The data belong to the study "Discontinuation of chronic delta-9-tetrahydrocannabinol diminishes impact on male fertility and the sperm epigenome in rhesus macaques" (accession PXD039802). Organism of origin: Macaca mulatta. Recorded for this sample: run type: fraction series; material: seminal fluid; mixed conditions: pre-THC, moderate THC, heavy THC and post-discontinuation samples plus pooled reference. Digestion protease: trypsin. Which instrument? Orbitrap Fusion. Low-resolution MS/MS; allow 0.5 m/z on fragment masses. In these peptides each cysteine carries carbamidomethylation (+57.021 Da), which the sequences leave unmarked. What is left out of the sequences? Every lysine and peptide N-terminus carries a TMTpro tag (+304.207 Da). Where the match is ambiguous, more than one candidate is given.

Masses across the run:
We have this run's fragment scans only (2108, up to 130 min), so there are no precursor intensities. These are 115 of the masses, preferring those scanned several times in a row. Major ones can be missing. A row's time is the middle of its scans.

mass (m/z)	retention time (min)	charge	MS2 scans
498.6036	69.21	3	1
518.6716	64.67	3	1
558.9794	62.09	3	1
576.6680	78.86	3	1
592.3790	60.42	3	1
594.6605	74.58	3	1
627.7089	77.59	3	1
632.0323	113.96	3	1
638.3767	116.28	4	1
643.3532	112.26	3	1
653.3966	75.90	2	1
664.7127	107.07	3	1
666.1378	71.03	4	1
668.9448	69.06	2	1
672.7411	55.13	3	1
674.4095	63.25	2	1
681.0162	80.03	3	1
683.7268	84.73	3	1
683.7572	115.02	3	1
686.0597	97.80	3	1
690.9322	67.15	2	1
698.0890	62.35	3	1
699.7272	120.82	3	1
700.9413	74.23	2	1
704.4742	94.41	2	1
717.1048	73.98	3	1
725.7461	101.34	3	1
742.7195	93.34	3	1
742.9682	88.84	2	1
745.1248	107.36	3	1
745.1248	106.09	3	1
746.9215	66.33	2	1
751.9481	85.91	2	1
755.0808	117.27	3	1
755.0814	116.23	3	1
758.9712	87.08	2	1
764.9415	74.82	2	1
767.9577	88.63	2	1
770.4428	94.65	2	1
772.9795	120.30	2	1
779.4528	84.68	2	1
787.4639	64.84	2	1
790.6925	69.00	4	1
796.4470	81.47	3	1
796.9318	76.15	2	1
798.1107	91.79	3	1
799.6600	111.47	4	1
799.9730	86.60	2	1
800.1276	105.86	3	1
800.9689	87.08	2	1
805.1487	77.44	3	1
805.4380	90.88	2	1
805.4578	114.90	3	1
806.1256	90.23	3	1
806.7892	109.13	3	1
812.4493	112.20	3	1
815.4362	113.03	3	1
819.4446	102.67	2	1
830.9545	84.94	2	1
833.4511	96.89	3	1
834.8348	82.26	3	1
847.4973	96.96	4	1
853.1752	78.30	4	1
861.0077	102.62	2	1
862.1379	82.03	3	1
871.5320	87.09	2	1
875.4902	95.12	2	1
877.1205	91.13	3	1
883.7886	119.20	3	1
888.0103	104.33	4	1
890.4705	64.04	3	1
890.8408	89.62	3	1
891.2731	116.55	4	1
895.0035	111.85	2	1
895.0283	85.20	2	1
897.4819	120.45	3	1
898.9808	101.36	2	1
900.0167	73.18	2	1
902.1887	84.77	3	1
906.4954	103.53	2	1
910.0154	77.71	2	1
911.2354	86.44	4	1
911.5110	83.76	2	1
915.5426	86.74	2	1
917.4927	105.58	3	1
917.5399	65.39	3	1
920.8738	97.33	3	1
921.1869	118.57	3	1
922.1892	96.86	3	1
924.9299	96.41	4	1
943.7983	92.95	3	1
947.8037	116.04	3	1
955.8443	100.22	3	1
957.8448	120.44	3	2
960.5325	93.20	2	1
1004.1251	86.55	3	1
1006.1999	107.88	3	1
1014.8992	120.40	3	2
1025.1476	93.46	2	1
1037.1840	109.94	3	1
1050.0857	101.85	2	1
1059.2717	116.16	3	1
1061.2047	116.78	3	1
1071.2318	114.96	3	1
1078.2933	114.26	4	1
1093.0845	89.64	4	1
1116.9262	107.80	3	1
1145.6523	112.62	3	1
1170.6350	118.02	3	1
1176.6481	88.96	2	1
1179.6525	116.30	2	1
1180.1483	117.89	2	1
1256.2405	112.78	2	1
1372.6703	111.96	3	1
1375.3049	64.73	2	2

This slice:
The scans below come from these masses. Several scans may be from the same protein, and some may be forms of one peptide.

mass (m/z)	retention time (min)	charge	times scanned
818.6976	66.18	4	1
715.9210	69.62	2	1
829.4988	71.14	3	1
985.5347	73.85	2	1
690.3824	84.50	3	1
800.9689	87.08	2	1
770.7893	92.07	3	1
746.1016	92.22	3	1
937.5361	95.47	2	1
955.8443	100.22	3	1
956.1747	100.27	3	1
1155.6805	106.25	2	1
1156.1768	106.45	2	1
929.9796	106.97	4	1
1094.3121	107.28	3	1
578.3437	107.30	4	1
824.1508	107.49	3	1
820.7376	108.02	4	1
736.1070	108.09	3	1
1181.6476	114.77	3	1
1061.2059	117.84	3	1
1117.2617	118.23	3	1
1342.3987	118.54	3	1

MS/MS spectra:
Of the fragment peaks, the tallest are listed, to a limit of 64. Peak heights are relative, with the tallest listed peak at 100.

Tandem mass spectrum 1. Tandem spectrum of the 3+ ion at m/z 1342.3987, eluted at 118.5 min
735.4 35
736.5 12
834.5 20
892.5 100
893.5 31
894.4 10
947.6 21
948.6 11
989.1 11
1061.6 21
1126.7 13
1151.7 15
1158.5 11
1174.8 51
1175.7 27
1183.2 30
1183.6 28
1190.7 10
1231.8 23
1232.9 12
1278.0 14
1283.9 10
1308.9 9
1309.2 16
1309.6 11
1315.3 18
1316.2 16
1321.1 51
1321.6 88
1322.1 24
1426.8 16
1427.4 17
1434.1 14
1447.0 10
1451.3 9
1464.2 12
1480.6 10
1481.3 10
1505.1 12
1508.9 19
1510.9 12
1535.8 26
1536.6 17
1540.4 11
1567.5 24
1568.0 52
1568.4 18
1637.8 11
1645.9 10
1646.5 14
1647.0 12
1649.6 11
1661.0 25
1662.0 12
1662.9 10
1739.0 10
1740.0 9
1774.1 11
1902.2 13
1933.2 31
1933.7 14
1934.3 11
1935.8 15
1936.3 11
Ranking:
1. TITDVINIGIGGSDLGPLM[Oxidation]VTEALKPYSSEGPR (high)
From: Glucose-6-phosphate isomerase (GPI, A0A1D5Q5F5)
Peak assignments: 892.5 [y8]; 1174.8 [b8]; 735.4 [b4]; 893.5 [y8 iso1]; 1183.2 [y19++]; 1175.7 [b8 iso1]; 1661.0 [b14]; 1567.5 [b25++]; 1231.8 [b9]; 1061.6 [b7]; 947.6 [b6]; 834.5 [b5]; 1508.9 [y11]; 1126.7 [y18++]; 736.5 [b4 iso1]; 1232.9 [b9 iso1]; 1662.0 [b14 iso1]; 948.6 [b6 iso1]; 1774.1 [b15]; 1637.8 [y12]; 989.1 [y26+++]; 1739.0 [y13]; 1645.9 [y29++]; 1740.0 [y13 iso1]

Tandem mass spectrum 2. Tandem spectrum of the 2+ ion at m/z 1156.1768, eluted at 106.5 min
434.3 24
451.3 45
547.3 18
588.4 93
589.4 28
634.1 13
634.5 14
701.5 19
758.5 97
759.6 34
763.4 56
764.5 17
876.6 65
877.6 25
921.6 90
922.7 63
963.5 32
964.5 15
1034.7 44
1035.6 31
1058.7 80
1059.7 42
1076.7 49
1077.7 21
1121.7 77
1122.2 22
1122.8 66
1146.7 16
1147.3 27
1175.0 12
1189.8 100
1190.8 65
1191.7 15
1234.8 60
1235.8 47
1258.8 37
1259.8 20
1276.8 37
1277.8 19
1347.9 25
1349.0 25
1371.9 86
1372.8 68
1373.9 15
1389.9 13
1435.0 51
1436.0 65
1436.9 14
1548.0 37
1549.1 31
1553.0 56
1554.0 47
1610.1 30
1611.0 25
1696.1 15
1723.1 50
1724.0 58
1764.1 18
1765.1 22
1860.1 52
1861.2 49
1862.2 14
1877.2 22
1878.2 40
Ranking:
1. ELSELSLLSLYGIHK as its M+1 isotope (very high)
From: acid phosphatase (ACP3, F7FVP6)
Peak assignments: 1189.8 [b8]; 758.5 [y4]; 588.4 [y2]; 921.6 [y5]; 1371.9 [b10-H2O]; 1058.7 [b7-H2O]; 1121.7 [y7]; 1372.8 [b10-H2O iso1]; 1190.8 [b8 iso1]; 876.6 [b5]; 922.7 [y5 iso1]; 1234.8 [y8]; 1724.0 [b13 iso1]; 763.4 [b4]; 1553.0 [b11]; 1860.1 [b14]; 1435.0 [y10]; 1723.1 [b13]; 1076.7 [b7]; 1861.2 [b14 iso1]; 1235.8 [y8 iso1]; 1554.0 [b11 iso1]; 451.3 [y1]; 1034.7 [y6]; 1059.7 [b7-H2O iso1]; 1548.0 [y11]; 1258.8 [b9-H2O]; 1276.8 [b9]; 759.6 [y4 iso1]; 963.5 [b6]; 1549.1 [y11 iso1]; 1035.6 [y6 iso1]; 1610.1 [b12]; 589.4 [y2 iso1]; 1349.0 [y9 iso1]; 1611.0 [b12 iso1]; 1347.9 [y9]; 877.6 [b5 iso1]; 434.3 [b1]; 1765.1 [y13 iso1]; 1877.2 [y14]; 1077.7 [b7 iso1]; 1259.8 [b9-H2O iso1]; 1277.8 [b9 iso1]; 701.5 [y3]; 547.3 [b2]; 1764.1 [y13]; 764.5 [b4 iso1]; 1146.7 [prec-H2O++]; 964.5 [b6 iso1]; 634.5 [b3]; 1389.9 [b10]

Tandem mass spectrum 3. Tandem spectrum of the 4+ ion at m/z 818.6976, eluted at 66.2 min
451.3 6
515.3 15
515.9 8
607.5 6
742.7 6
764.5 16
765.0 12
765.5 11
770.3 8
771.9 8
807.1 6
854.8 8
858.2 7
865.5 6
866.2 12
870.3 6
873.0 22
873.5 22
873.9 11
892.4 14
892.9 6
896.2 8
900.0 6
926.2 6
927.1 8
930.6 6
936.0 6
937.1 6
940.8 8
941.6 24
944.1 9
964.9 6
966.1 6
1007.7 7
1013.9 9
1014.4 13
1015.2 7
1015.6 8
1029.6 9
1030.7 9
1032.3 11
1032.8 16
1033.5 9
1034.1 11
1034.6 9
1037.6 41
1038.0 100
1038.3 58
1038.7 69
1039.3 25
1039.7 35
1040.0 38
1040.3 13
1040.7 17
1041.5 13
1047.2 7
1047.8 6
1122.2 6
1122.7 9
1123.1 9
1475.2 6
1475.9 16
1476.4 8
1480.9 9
Ranking:
1. YEKPQCQSDWQCLGKK (high)
From: WAP four-disulfide core domain protein 5 (SLPI, A0A5F7ZQ54)
Peak assignments: 873.0 [b9++]; 764.5 [y7++]; 515.3 [b3++]; 1029.6 [b3]; 771.9 [b7++]; 940.8 [y3]; 1122.2 [y13++]; 607.5 [y5++]; 451.3 [y1]

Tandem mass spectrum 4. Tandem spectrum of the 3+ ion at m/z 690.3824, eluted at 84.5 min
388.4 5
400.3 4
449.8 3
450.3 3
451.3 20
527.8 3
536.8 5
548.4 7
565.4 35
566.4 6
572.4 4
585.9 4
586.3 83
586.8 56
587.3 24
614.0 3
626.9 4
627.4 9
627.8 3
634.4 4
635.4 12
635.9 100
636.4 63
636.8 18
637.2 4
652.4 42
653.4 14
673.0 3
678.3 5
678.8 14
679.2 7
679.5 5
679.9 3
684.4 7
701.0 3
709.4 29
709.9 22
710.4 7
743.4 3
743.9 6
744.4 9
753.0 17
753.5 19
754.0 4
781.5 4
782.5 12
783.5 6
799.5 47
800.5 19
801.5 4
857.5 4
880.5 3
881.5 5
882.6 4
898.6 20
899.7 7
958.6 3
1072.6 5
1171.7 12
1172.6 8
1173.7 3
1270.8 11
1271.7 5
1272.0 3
Ranking:
1. YQFNTNVVFSNK (very high)
From: Biotinidase (BTD, A0A1D5Q9Y5)
Peak assignments: 635.9 [b8++]; 586.3 [b7++]; 799.5 [y4]; 652.4 [y3]; 565.4 [y2]; 709.4 [b9++]; 451.3 [y1]; 898.6 [y5]; 800.5 [y4 iso1]; 753.0 [b10++]; 653.4 [y3 iso1]; 782.5 [y4-NH3]; 1171.7 [b7]; 1270.8 [b8]; 1172.6 [b7 iso1]; 548.4 [y2-NH3]; 899.7 [y5 iso1]; 566.4 [y2 iso1]; 783.5 [y4-NH3 iso1]; 1271.7 [b8 iso1]; 1072.6 [b6]; 536.8 [b6++]; 857.5 [b4]; 781.5 [y4-H2O]; 400.3 [y4++]; 626.9 [b8-H2O++]; 634.4 [y3-H2O]; 527.8 [b6-H2O++]; 449.8 [y5++]; 958.6 [b5]; 743.4 [b3]

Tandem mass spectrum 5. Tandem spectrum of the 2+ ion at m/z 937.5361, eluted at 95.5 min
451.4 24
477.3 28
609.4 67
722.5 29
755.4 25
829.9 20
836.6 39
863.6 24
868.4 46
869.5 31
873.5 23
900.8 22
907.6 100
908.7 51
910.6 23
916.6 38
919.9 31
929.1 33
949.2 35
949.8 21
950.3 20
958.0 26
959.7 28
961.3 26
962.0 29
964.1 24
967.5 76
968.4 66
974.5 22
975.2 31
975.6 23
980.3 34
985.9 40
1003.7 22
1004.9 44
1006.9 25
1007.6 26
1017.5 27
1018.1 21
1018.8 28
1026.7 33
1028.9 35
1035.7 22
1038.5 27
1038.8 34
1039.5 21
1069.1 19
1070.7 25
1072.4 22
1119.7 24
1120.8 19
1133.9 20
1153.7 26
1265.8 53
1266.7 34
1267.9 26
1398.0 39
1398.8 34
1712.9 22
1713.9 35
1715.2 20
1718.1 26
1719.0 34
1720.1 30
Ranking:
1. GDMFLVANLGTK (very high)
From: Biotinidase (BTD, A0A1D5Q9Y5)
Peak assignments: 907.6 [y6]; 967.5 [b6]; 609.4 [y3]; 1265.8 [b9]; 908.7 [y6 iso1]; 868.4 [b5]; 836.6 [y5]; 1398.0 [y10]; 1398.8 [y10 iso1]; 869.5 [b5 iso1]; 722.5 [y4]; 477.3 [b2]; 1038.5 [b7]; 755.4 [b4]; 1119.7 [y8]; 451.4 [y1]; 1120.8 [y8 iso1]

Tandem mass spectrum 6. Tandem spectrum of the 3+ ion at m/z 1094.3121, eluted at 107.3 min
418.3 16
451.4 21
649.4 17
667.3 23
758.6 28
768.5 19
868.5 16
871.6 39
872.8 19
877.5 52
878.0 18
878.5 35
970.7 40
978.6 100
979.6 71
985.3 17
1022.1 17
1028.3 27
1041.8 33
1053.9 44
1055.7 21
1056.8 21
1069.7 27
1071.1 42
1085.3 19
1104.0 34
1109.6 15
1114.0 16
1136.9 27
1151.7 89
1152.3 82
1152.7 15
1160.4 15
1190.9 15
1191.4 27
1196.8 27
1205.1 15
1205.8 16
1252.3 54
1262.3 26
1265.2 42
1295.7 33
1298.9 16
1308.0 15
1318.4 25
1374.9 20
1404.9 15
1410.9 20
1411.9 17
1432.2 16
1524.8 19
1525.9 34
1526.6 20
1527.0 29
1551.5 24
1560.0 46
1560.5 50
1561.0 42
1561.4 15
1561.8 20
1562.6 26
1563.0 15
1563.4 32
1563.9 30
Ranking:
1. LNIIIVAEGAIDTQNKPITSEK as its M+1 isotope (low)
2. LNIIIVAEGAIDTQN[Deamidated]KPITSEK (low)
3. LNIIIVAEGAIDTQ[Deamidated]NKPITSEK (very low)
From: ATP-dependent 6-phosphofructokinase (PFKP, H9FVT1)
Peak assignments for the leading candidate: 978.6 [y6]; 1151.7 [b16++]; 979.6 [y6 iso1]; 877.5 [y10++]; 970.7 [b6]; 871.6 [b5]; 1041.8 [b7]; 758.6 [b4]; 1191.4 [b17-H2O++]; 1318.4 [y19++]; 667.3 [y3]; 451.4 [y1]; 1055.7 [y14++]; 1410.9 [y7]; 1374.9 [y20++]; 768.5 [y4]; 1524.8 [y8]; 418.3 [b1]; 1432.2 [y21++]; 1205.1 [y17++]

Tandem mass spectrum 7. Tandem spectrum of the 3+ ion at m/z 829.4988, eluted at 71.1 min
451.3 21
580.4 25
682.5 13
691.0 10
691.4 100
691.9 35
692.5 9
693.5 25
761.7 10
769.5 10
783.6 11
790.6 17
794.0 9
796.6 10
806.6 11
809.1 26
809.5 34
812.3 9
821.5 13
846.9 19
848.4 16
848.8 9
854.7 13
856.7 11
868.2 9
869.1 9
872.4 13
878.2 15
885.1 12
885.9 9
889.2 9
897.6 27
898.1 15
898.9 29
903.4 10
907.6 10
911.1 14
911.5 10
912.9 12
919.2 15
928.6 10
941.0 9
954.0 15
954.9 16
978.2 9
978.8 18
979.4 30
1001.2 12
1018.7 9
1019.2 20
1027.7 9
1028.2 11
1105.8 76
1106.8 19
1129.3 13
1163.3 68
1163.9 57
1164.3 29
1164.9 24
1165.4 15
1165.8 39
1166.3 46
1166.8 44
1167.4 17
Ranking:
1. QVANMTKPTTIIEK (very high)
From: Fatty acid binding protein 3 (FABP3, G7MI71)
Peak assignments: 691.4 [b7++]; 1105.8 [y7]; 897.6 [b11++]; 580.4 [y2]; 693.5 [y3]; 451.3 [y1]; 1106.8 [y7 iso1]; 790.6 [b9++]; 848.4 [b5]; 954.0 [b12++]; 806.6 [y4]; 907.6 [y5]; 769.5 [y8++]; 978.2 [y12++]; 1027.7 [y13++]; 1018.7 [b13++ or y13-H2O++]

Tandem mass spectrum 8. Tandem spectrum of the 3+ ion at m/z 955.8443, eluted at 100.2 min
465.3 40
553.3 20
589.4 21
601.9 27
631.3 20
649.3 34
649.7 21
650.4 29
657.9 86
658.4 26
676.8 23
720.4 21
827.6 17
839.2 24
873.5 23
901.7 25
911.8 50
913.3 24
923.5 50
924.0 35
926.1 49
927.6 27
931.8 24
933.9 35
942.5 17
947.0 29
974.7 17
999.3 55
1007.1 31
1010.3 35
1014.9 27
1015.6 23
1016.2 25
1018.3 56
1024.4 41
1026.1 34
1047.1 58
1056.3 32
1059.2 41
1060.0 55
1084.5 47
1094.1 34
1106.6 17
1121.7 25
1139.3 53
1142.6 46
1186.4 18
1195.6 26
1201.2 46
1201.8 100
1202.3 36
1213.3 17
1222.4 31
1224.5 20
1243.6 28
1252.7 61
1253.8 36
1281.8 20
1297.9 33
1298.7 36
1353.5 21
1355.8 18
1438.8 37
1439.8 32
Ranking:
1. CPSPPMINLISVGGQHQGVFGLPR (very high)
From: Palmitoyl-protein thioesterase 1 (EGK_00611, G7MGA3)
Peak assignments: 1252.7 [y12]; 1139.3 [b19++]; 1201.2 [y23++]; 465.3 [b1]; 1438.8 [y14]; 1253.8 [y12 iso1]; 1010.3 [y9]; 649.3 [b3]; 1297.9 [b22++]; 1439.8 [y14 iso1]; 947.0 [y18++]; 1195.6 [y11]; 1121.7 [y10-NH3]; 873.5 [y8]; 676.8 [y13++]; 589.4 [y5]; 720.4 [y14++]; 631.3 [b3-H2O or y18+++]; 974.7 [b6]

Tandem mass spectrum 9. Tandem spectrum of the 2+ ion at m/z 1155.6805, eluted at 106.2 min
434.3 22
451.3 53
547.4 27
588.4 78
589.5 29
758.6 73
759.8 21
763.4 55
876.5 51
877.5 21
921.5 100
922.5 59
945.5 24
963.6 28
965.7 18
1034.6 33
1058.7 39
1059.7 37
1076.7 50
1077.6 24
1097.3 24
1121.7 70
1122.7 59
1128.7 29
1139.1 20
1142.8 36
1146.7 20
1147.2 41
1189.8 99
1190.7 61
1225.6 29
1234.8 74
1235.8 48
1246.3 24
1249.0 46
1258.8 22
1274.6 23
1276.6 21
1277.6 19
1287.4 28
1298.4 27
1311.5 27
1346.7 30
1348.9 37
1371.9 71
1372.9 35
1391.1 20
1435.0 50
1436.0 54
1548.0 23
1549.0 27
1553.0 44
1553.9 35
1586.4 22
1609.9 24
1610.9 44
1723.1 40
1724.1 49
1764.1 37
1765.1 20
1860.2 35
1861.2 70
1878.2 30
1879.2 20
Ranking:
1. ELSELSLLSLYGIHK (very high)
From: acid phosphatase (ACP3, F7FVP6)
Peak assignments: 921.5 [y5]; 1189.8 [b8]; 588.4 [y2]; 1234.8 [y8]; 758.6 [y4]; 1121.7 [y7]; 1190.7 [b8 iso1]; 1122.7 [y7 iso1]; 922.5 [y5 iso1]; 763.4 [b4]; 1436.0 [y10 iso1]; 451.3 [y1]; 876.5 [b5]; 1076.7 [b7]; 1435.0 [y10]; 1724.1 [b13 iso1]; 1235.8 [y8 iso1]; 1553.0 [b11]; 1723.1 [b13]; 1058.7 [b7-H2O]; 1764.1 [y13]; 1860.2 [b14]; 1553.9 [b11 iso1]; 1034.6 [y6]; 589.5 [y2 iso1]; 963.6 [b6]; 547.4 [b2]; 1549.0 [y11 iso1]; 1609.9 [b12]; 945.5 [b6-H2O]; 1077.6 [b7 iso1]; 1548.0 [y11]; 434.3 [b1]; 1258.8 [b9-H2O]; 877.5 [b5 iso1]; 1276.6 [b9]; 1146.7 [prec-H2O++]; 1765.1 [y13 iso1]; 1277.6 [b9 iso1]

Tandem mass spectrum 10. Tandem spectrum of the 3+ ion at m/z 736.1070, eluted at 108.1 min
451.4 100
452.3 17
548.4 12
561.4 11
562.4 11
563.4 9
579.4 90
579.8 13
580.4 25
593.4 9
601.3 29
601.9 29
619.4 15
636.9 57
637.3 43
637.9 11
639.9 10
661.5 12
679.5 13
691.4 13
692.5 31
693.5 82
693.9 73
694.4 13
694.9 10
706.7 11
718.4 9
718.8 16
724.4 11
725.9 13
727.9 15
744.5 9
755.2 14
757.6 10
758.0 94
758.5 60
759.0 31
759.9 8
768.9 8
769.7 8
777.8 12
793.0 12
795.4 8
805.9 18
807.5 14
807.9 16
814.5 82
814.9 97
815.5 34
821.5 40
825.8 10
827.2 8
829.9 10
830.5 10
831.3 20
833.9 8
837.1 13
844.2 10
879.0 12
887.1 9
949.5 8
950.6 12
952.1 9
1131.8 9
Ranking:
1. M[Oxidation]NQLPLLAAIEIQK (very high)
From: Biotinidase (BTD, A0A1D5Q9Y5)
Peak assignments: 451.4 [y1]; 814.9 [b12++]; 758.0 [b11++]; 579.4 [y2]; 693.5 [b10++]; 636.9 [b9++]; 821.5 [y4]; 692.5 [y3]; 601.3 [b8++]; 807.5 [b4]; 562.4 [y2-NH3]; 561.4 [y2-H2O]

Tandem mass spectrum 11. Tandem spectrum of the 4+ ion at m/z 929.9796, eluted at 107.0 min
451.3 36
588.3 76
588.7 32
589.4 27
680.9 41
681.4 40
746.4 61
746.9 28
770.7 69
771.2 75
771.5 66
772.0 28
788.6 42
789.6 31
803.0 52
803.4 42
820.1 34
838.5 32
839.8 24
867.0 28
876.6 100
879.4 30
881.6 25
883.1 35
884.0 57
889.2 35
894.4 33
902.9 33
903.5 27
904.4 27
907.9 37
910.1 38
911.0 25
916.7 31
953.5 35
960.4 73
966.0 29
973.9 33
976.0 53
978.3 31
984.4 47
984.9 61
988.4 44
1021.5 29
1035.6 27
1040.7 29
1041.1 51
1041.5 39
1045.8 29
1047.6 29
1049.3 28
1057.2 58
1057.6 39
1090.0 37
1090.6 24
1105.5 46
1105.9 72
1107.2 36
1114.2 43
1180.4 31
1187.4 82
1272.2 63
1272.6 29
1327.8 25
Ranking:
1. VYAANSHQGQMLAQYIESFTQGSIEAHK (very high)
From: Dipeptidyl peptidase 3 (DPP3, G7NC55)
Peak assignments: 588.3 [y2]; 746.4 [b11++]; 1057.2 [y16++]; 803.0 [b12++]; 984.4 [b15++]; 1105.5 [b17++ or y27+++]; 988.4 [y6]; 788.6 [y4]; 680.9 [b10++]; 451.3 [y1]; 902.9 [b14++]; 838.5 [b13++]; 1047.6 [b7]; 1040.7 [b16++]; 1272.6 [b20++]; 1021.5 [y15++]; 1327.8 [b21-H2O++]

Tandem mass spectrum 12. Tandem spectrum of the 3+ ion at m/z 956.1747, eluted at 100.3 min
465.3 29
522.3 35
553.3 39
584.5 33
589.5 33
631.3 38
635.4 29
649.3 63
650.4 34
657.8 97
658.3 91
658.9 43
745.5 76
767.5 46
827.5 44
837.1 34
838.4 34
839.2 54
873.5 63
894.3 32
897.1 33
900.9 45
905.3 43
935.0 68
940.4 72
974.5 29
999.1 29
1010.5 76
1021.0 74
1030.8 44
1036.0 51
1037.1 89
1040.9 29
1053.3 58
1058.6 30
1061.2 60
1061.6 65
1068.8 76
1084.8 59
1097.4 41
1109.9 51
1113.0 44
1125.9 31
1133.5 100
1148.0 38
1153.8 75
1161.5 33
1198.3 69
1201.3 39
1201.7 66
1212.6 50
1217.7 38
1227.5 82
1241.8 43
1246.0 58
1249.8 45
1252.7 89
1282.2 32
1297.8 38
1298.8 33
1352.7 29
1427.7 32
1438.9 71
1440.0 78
Ranking:
1. CPSPPMINLISVGGQHQGVFGLPR as its M+1 isotope (high)
From: Palmitoyl-protein thioesterase 1 (EGK_00611, G7MGA3)
Peak assignments: 1252.7 [y12]; 1440.0 [y14 iso1]; 1010.5 [y9]; 745.5 [y7]; 1438.9 [y14]; 873.5 [y8]; 649.3 [b3]; 1212.6 [b20++]; 1201.3 [y23++]; 1297.8 [b22++]; 650.4 [b3 iso1]; 589.5 [y5]; 1427.7 [b10]; 465.3 [b1]; 974.5 [b6]

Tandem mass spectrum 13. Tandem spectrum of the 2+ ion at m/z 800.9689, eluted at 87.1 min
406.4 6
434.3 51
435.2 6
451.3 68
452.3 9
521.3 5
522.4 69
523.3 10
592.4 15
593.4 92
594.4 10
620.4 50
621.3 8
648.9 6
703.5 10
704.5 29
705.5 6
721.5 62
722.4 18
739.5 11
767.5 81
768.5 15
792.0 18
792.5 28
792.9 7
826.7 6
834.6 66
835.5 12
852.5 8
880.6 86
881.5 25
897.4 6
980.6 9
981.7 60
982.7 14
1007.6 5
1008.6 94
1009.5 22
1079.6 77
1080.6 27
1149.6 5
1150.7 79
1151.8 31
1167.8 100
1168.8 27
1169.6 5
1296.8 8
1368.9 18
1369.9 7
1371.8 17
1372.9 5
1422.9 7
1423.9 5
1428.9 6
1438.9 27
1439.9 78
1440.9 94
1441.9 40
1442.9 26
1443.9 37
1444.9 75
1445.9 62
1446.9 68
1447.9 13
Ranking:
1. EWFLQAAK (very high)
From: Glucose-6-phosphate isomerase (GPI, A0A1D5Q5F5)
Peak assignments: 1167.8 [y7]; 1008.6 [b5]; 593.4 [y3]; 880.6 [b4]; 767.5 [b3]; 1150.7 [b7]; 1079.6 [b6]; 522.4 [y2]; 451.3 [y1]; 834.6 [y5]; 721.5 [y4]; 981.7 [y6]; 434.3 [b1]; 620.4 [b2]; 1151.8 [b7 iso1]; 704.5 [y4-NH3]; 1168.8 [y7 iso1]; 1080.6 [b6 iso1]; 881.5 [b4 iso1]; 1009.5 [b5 iso1]; 722.4 [y4 iso1]; 792.0 [prec-H2O++]; 592.4 [a2]; 768.5 [b3 iso1]; 982.7 [y6 iso1]; 835.5 [y5 iso1]; 739.5 [a3]; 523.3 [y2 iso1]; 594.4 [y3 iso1]; 703.5 [y4-H2O]; 980.6 [a5]; 452.3 [y1 iso1]; 621.3 [b2 iso1]; 852.5 [a4]; 406.4 [a1]; 435.2 [b1 iso1]; 705.5 [y4-NH3 iso1]; 1149.6 [y7-H2O]

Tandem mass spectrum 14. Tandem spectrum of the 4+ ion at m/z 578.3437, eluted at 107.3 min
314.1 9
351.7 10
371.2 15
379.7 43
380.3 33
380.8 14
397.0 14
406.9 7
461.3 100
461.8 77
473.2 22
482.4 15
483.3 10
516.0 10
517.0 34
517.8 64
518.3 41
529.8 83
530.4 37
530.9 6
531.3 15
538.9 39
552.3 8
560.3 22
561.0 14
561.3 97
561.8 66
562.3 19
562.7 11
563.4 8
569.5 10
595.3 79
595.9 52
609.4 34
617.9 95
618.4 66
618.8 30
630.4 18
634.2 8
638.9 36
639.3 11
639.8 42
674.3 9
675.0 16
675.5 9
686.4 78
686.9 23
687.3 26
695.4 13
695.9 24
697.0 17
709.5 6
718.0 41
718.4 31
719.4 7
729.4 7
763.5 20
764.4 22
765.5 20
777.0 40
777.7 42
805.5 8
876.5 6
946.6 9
Ranking:
1. ELSELSLLSLYGIHK (very high)
From: acid phosphatase (ACP3, F7FVP6)
Peak assignments: 561.3 [y7++]; 617.9 [y8++]; 595.3 [b8++]; 718.0 [y10++]; 777.0 [b11++]; 538.9 [b7++]; 638.9 [b9++]; 517.0 [y11+++]; 695.9 [b10++]; 763.5 [b4]; 674.3 [y9++]; 805.5 [b12++]; 876.5 [b5]

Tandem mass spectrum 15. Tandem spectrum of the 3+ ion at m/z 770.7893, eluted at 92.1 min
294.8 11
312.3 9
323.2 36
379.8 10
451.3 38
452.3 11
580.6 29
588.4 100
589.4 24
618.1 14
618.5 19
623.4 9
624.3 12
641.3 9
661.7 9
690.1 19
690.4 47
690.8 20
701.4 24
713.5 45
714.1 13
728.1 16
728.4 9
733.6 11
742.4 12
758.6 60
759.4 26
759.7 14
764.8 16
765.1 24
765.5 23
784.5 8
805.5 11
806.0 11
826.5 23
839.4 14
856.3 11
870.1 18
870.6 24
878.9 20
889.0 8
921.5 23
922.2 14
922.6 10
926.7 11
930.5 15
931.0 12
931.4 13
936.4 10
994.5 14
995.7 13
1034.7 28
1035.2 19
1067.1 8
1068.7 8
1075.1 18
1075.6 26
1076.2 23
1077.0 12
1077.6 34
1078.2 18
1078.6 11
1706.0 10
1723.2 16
The same neutral mass as scan 9, in a different charge state, but 14 min earlier. Recurring here: scan 9's y1, y2, y4, y5 and y6.
Ranking:
1. ELSELSLLSLYGIHK (very high)
From: acid phosphatase (ACP3, F7FVP6)
Peak assignments: 588.4 [y2]; 758.6 [y4]; 451.3 [y1]; 1034.7 [y6]; 701.4 [y3]; 589.4 [y2 iso1]; 765.1 [prec-H2O+++]; 921.5 [y5]; 618.1 [y8++]; 839.4 [y12++]; 452.3 [y1 iso1]; 805.5 [b12++]; 294.8 [y2++]; 379.8 [y4++]

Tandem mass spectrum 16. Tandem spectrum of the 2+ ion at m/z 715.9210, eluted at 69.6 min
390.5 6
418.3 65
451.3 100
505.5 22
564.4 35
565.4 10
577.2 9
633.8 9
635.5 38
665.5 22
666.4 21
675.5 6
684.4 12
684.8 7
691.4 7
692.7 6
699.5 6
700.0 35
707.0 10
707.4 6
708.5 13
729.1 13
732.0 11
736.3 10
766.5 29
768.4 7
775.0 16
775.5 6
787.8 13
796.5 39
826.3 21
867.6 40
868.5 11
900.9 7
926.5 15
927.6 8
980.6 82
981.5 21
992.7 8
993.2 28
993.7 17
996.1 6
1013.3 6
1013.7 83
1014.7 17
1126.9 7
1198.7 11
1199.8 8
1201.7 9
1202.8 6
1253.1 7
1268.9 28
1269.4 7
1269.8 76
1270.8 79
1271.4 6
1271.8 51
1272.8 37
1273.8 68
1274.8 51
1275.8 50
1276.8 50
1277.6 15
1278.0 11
Ranking:
1. LSCMAIK (very high)
From: Biotinidase (BTD, A0A1D5Q9Y5)
Peak assignments: 451.3 [y1]; 1013.7 [y6]; 980.6 [b6]; 418.3 [b1]; 867.6 [b5]; 796.5 [b4]; 635.5 [y3]; 564.4 [y2]; 766.5 [y4]; 505.5 [b2]; 665.5 [b3]; 981.5 [b6 iso1]; 1014.7 [y6 iso1]; 926.5 [y5]; 868.5 [b5 iso1]; 707.0 [prec-H2O++]; 565.4 [y2 iso1]; 927.6 [y5 iso1]; 768.4 [a4]; 390.5 [a1]

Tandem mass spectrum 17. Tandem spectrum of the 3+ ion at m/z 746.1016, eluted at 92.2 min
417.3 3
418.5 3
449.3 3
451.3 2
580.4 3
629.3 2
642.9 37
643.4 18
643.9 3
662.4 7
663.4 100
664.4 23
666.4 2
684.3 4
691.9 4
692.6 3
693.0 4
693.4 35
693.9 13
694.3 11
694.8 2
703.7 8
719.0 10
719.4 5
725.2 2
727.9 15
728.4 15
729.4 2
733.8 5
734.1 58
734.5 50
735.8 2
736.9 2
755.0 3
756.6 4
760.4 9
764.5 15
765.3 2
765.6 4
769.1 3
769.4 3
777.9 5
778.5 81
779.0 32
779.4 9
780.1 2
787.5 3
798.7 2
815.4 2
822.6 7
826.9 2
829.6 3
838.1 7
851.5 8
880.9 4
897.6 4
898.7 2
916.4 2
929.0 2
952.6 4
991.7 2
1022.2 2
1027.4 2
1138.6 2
Ranking:
1. LPLVAVCQVTSTPDK (very high)
From: Deaminated glutathione amidase (NIT1, F6WTF4)
Peak assignments: 663.4 [y3]; 778.5 [b12-H2O++]; 642.9 [b9++]; 693.4 [b10++]; 664.4 [y3 iso1]; 764.5 [y4]; 727.9 [b11-H2O++]; 851.5 [y5]; 952.6 [y6]; 897.6 [b6]; 787.5 [b12++]; 418.5 [b1]; 898.7 [b6 iso1]; 798.7 [b5]; 451.3 [y1]; 765.3 [y4 iso1]

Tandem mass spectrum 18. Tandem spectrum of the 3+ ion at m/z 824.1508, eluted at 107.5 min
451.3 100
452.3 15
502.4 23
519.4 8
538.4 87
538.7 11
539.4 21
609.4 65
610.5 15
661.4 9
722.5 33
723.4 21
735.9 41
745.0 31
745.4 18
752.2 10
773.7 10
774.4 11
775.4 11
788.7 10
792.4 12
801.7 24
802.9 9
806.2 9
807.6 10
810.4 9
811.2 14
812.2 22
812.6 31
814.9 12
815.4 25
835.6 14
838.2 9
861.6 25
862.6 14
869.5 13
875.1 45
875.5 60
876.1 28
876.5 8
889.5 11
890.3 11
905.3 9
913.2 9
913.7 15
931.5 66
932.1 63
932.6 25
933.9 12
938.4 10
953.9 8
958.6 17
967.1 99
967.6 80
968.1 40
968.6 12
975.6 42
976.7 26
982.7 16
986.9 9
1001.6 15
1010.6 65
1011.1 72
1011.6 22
Ranking:
1. TLTQLNPESSLFIIASK (very high)
From: Glucose-6-phosphate isomerase (GPI, A0A1D5Q5F5)
Peak assignments: 451.3 [y1]; 967.1 [b15++]; 538.4 [y2]; 931.5 [b14++]; 609.4 [y3]; 1010.6 [b16++]; 875.1 [b13++]; 975.6 [b6]; 735.9 [b11-H2O++]; 722.5 [y4]; 745.0 [b11++]; 861.6 [b5]; 982.7 [y6]; 610.5 [y3 iso1]; 452.3 [y1 iso1]; 862.6 [b5 iso1]; 835.6 [y5]; 519.4 [b2]

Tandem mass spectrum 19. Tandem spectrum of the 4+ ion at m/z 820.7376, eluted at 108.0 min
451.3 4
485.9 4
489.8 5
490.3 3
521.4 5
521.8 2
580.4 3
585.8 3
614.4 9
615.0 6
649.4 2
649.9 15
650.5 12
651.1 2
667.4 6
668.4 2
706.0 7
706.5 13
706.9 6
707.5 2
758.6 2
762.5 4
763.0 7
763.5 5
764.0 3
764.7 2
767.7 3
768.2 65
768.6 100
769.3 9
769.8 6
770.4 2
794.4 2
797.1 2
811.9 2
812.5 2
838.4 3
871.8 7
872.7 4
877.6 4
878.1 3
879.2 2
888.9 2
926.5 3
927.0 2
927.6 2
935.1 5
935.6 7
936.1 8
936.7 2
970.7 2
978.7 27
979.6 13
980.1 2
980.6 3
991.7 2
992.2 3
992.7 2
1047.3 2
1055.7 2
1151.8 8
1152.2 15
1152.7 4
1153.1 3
Ranking:
1. LNIIIVAEGAIDTQNKPITSEK (very high)
From: ATP-dependent 6-phosphofructokinase (PFKP, H9FVT1)
Peak assignments: 768.6 [y4]; 978.7 [y6]; 649.9 [b10++]; 979.6 [y6 iso1]; 706.5 [b11++]; 650.5 [y3-NH3]; 614.4 [b9++]; 1151.8 [b16++]; 871.8 [b5]; 667.4 [y3]; 935.1 [y11++]; 451.3 [y1]; 872.7 [b5 iso1]; 580.4 [y2]; 1055.7 [y14++]; 668.4 [y3 iso1]

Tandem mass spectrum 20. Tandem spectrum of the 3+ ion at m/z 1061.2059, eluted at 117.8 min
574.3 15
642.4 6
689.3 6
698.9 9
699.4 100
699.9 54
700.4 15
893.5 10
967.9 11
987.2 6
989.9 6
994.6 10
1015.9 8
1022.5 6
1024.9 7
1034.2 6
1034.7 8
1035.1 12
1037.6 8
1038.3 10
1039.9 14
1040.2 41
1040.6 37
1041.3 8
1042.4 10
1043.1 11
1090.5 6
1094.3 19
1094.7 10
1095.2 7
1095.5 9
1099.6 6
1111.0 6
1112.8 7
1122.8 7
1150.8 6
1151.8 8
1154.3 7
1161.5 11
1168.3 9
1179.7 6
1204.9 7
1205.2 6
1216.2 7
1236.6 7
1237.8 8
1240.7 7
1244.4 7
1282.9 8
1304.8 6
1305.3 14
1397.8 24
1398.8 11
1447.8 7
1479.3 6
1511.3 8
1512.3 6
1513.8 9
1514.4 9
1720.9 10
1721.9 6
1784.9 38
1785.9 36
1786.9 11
Ranking:
1. VKEFGIDPQNM[Oxidation]FEFWDWVGGR (high)
From: Glucose-6-phosphate isomerase (GPI, A0A1D5Q5F5)
Peak assignments: 699.4 [b7++]; 1784.9 [y14]; 1785.9 [y14 iso1]; 1397.8 [b7 or b17++]; 574.3 [y5]; 1094.7 [b4-H2O]; 1151.8 [b5-H2O or y9]; 1282.9 [b6]; 1112.8 [b4]; 1154.3 [b14++]; 689.3 [y6]; 1022.5 [y8]; 1304.8 [b16++]

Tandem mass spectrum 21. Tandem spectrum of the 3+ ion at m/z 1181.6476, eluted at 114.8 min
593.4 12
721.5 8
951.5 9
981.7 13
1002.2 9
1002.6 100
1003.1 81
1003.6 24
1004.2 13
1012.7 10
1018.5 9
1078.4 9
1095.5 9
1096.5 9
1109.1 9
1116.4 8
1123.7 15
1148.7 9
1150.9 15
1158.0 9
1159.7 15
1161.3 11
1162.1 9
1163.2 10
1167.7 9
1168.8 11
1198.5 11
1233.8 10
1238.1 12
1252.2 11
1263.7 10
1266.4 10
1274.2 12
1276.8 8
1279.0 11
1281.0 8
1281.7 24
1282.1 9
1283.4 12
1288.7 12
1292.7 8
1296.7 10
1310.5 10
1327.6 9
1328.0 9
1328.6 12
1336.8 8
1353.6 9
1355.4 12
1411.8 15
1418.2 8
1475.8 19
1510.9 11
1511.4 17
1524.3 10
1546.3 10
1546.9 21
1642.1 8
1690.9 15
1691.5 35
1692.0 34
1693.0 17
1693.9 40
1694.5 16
Relative to scan 13, this peptide measures about 1942.00 Da heavier. Shared peaks include that scan's y3, y4, y6 and y7.
Ranking:
1. TFTTQETITN[Deamidated]AETAKEWFLQAAK (low)
From: Glucose-6-phosphate isomerase (GPI, A0A1D5Q5F5), if the peptide is right
Peak assignments: 1281.7 [b17++]; 1546.9 [b22++]; 1475.8 [b20++]; 1511.4 [b21++]; 1411.8 [b19++]; 981.7 [y6]; 593.4 [y3]; 1355.4 [b18++]; 1296.7 [y8]; 1012.7 [b6]; 1266.4 [y17++]; 1167.7 [y7]; 1109.1 [y14++]; 1095.5 [b7-H2O]; 1327.6 [b9]; 951.5 [y11++]; 721.5 [y4]

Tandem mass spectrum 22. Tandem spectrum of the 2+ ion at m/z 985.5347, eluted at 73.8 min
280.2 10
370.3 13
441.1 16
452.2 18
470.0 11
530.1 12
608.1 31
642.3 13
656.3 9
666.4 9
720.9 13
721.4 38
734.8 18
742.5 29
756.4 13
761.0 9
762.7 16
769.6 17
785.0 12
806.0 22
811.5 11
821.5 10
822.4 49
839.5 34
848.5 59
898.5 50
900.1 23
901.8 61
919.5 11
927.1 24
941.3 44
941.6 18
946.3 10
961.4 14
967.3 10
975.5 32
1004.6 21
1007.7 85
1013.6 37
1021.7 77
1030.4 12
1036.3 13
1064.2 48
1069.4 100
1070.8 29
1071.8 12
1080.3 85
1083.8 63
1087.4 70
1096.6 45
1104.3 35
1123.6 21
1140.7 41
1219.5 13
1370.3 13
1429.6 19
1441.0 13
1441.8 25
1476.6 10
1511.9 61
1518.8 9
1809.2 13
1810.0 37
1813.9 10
Ranking:
1. FWKGPSEAPSGQA (very high)
From: Dipeptidyl peptidase 3 (DPP3, G7NC55)
Peak assignments: 1511.9 [b8]; 848.5 [b10++]; 941.3 [b12++]; 1070.8 [b3]; 452.2 [b1]; 441.1 [y5-H2O]; 756.4 [b8++]; 720.9 [b7++]; 642.3 [y7-NH3]; 1441.0 [b7]; 1071.8 [b3 iso1]; 530.1 [y6]; 1518.8 [y12]

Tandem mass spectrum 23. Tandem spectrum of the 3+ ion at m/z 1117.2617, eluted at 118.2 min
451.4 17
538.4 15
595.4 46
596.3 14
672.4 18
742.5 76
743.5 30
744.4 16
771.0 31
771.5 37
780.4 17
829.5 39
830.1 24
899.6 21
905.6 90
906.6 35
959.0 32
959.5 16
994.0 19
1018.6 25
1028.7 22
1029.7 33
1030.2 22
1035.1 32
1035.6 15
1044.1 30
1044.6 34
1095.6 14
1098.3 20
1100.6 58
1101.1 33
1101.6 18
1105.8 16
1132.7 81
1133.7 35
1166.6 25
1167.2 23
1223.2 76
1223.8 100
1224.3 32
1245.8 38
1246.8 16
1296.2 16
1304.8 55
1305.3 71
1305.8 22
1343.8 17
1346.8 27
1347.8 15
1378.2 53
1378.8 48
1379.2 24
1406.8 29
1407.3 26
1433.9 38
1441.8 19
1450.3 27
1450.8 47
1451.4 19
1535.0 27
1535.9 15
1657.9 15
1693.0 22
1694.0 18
Ranking: not identified

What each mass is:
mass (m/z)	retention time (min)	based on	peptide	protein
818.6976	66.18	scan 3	YEKPQCQSDWQCLGKK	SLPI
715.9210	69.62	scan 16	LSCMAIK	BTD
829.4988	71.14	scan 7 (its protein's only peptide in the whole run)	QVANMTKPTTIIEK	FABP3 (rests on one peptide)
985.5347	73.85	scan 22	FWKGPSEAPSGQA	DPP3
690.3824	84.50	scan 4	YQFNTNVVFSNK	BTD
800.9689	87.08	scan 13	EWFLQAAK	GPI
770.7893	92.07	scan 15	ELSELSLLSLYGIHK	ACP3
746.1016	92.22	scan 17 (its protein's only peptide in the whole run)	LPLVAVCQVTSTPDK	NIT1 (rests on one peptide)
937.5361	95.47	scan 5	GDMFLVANLGTK	BTD
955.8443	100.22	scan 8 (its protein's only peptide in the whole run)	CPSPPMINLISVGGQHQGVFGLPR	Palmitoyl-protein thioesterase 1 (G7MGA3) (rests on one peptide)
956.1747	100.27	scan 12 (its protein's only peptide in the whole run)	CPSPPMINLISVGGQHQGVFGLPR as its M+1 isotope	Palmitoyl-protein thioesterase 1 (G7MGA3) (rests on one peptide)
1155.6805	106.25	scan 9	ELSELSLLSLYGIHK	ACP3
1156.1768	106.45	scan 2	ELSELSLLSLYGIHK as its M+1 isotope	ACP3
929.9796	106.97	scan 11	VYAANSHQGQMLAQYIESFTQGSIEAHK	DPP3
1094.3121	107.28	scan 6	LNIIIVAEGAIDTQNKPITSEK as its M+1 isotope (modification uncertain)	PFKP
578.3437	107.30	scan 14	ELSELSLLSLYGIHK	ACP3
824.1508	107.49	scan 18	TLTQLNPESSLFIIASK	GPI
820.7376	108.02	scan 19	LNIIIVAEGAIDTQNKPITSEK	PFKP
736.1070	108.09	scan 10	M[Oxidation]NQLPLLAAIEIQK	BTD
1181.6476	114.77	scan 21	TFTTQETITN[Deamidated]AETAKEWFLQAAK (uncertain)	GPI, if the peptide is right
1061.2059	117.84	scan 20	VKEFGIDPQNM[Oxidation]FEFWDWVGGR	GPI
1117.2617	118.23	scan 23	unassigned	-
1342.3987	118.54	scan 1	TITDVINIGIGGSDLGPLM[Oxidation]VTEALKPYSSEGPR	GPI

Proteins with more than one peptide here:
- Scans 1, 13, 18 and 20: 4 peptides of Glucose-6-phosphate isomerase (GPI, A0A1D5Q5F5). These scans cover residues 190-222, 237-253, 269-276 and 295-315 of its 600 residues. Scan 21 may belong here too.
- Scans 4, 5, 10 and 16: 4 peptides of Biotinidase (BTD, A0A1D5Q9Y5). These scans cover residues 188-206, 222-233 and 303-316 of its 573 residues.
- Scans 11 and 22: 2 peptides of Dipeptidyl peptidase 3 (DPP3, G7NC55). These scans cover residues 267-294 and 725-737 of its 737 residues.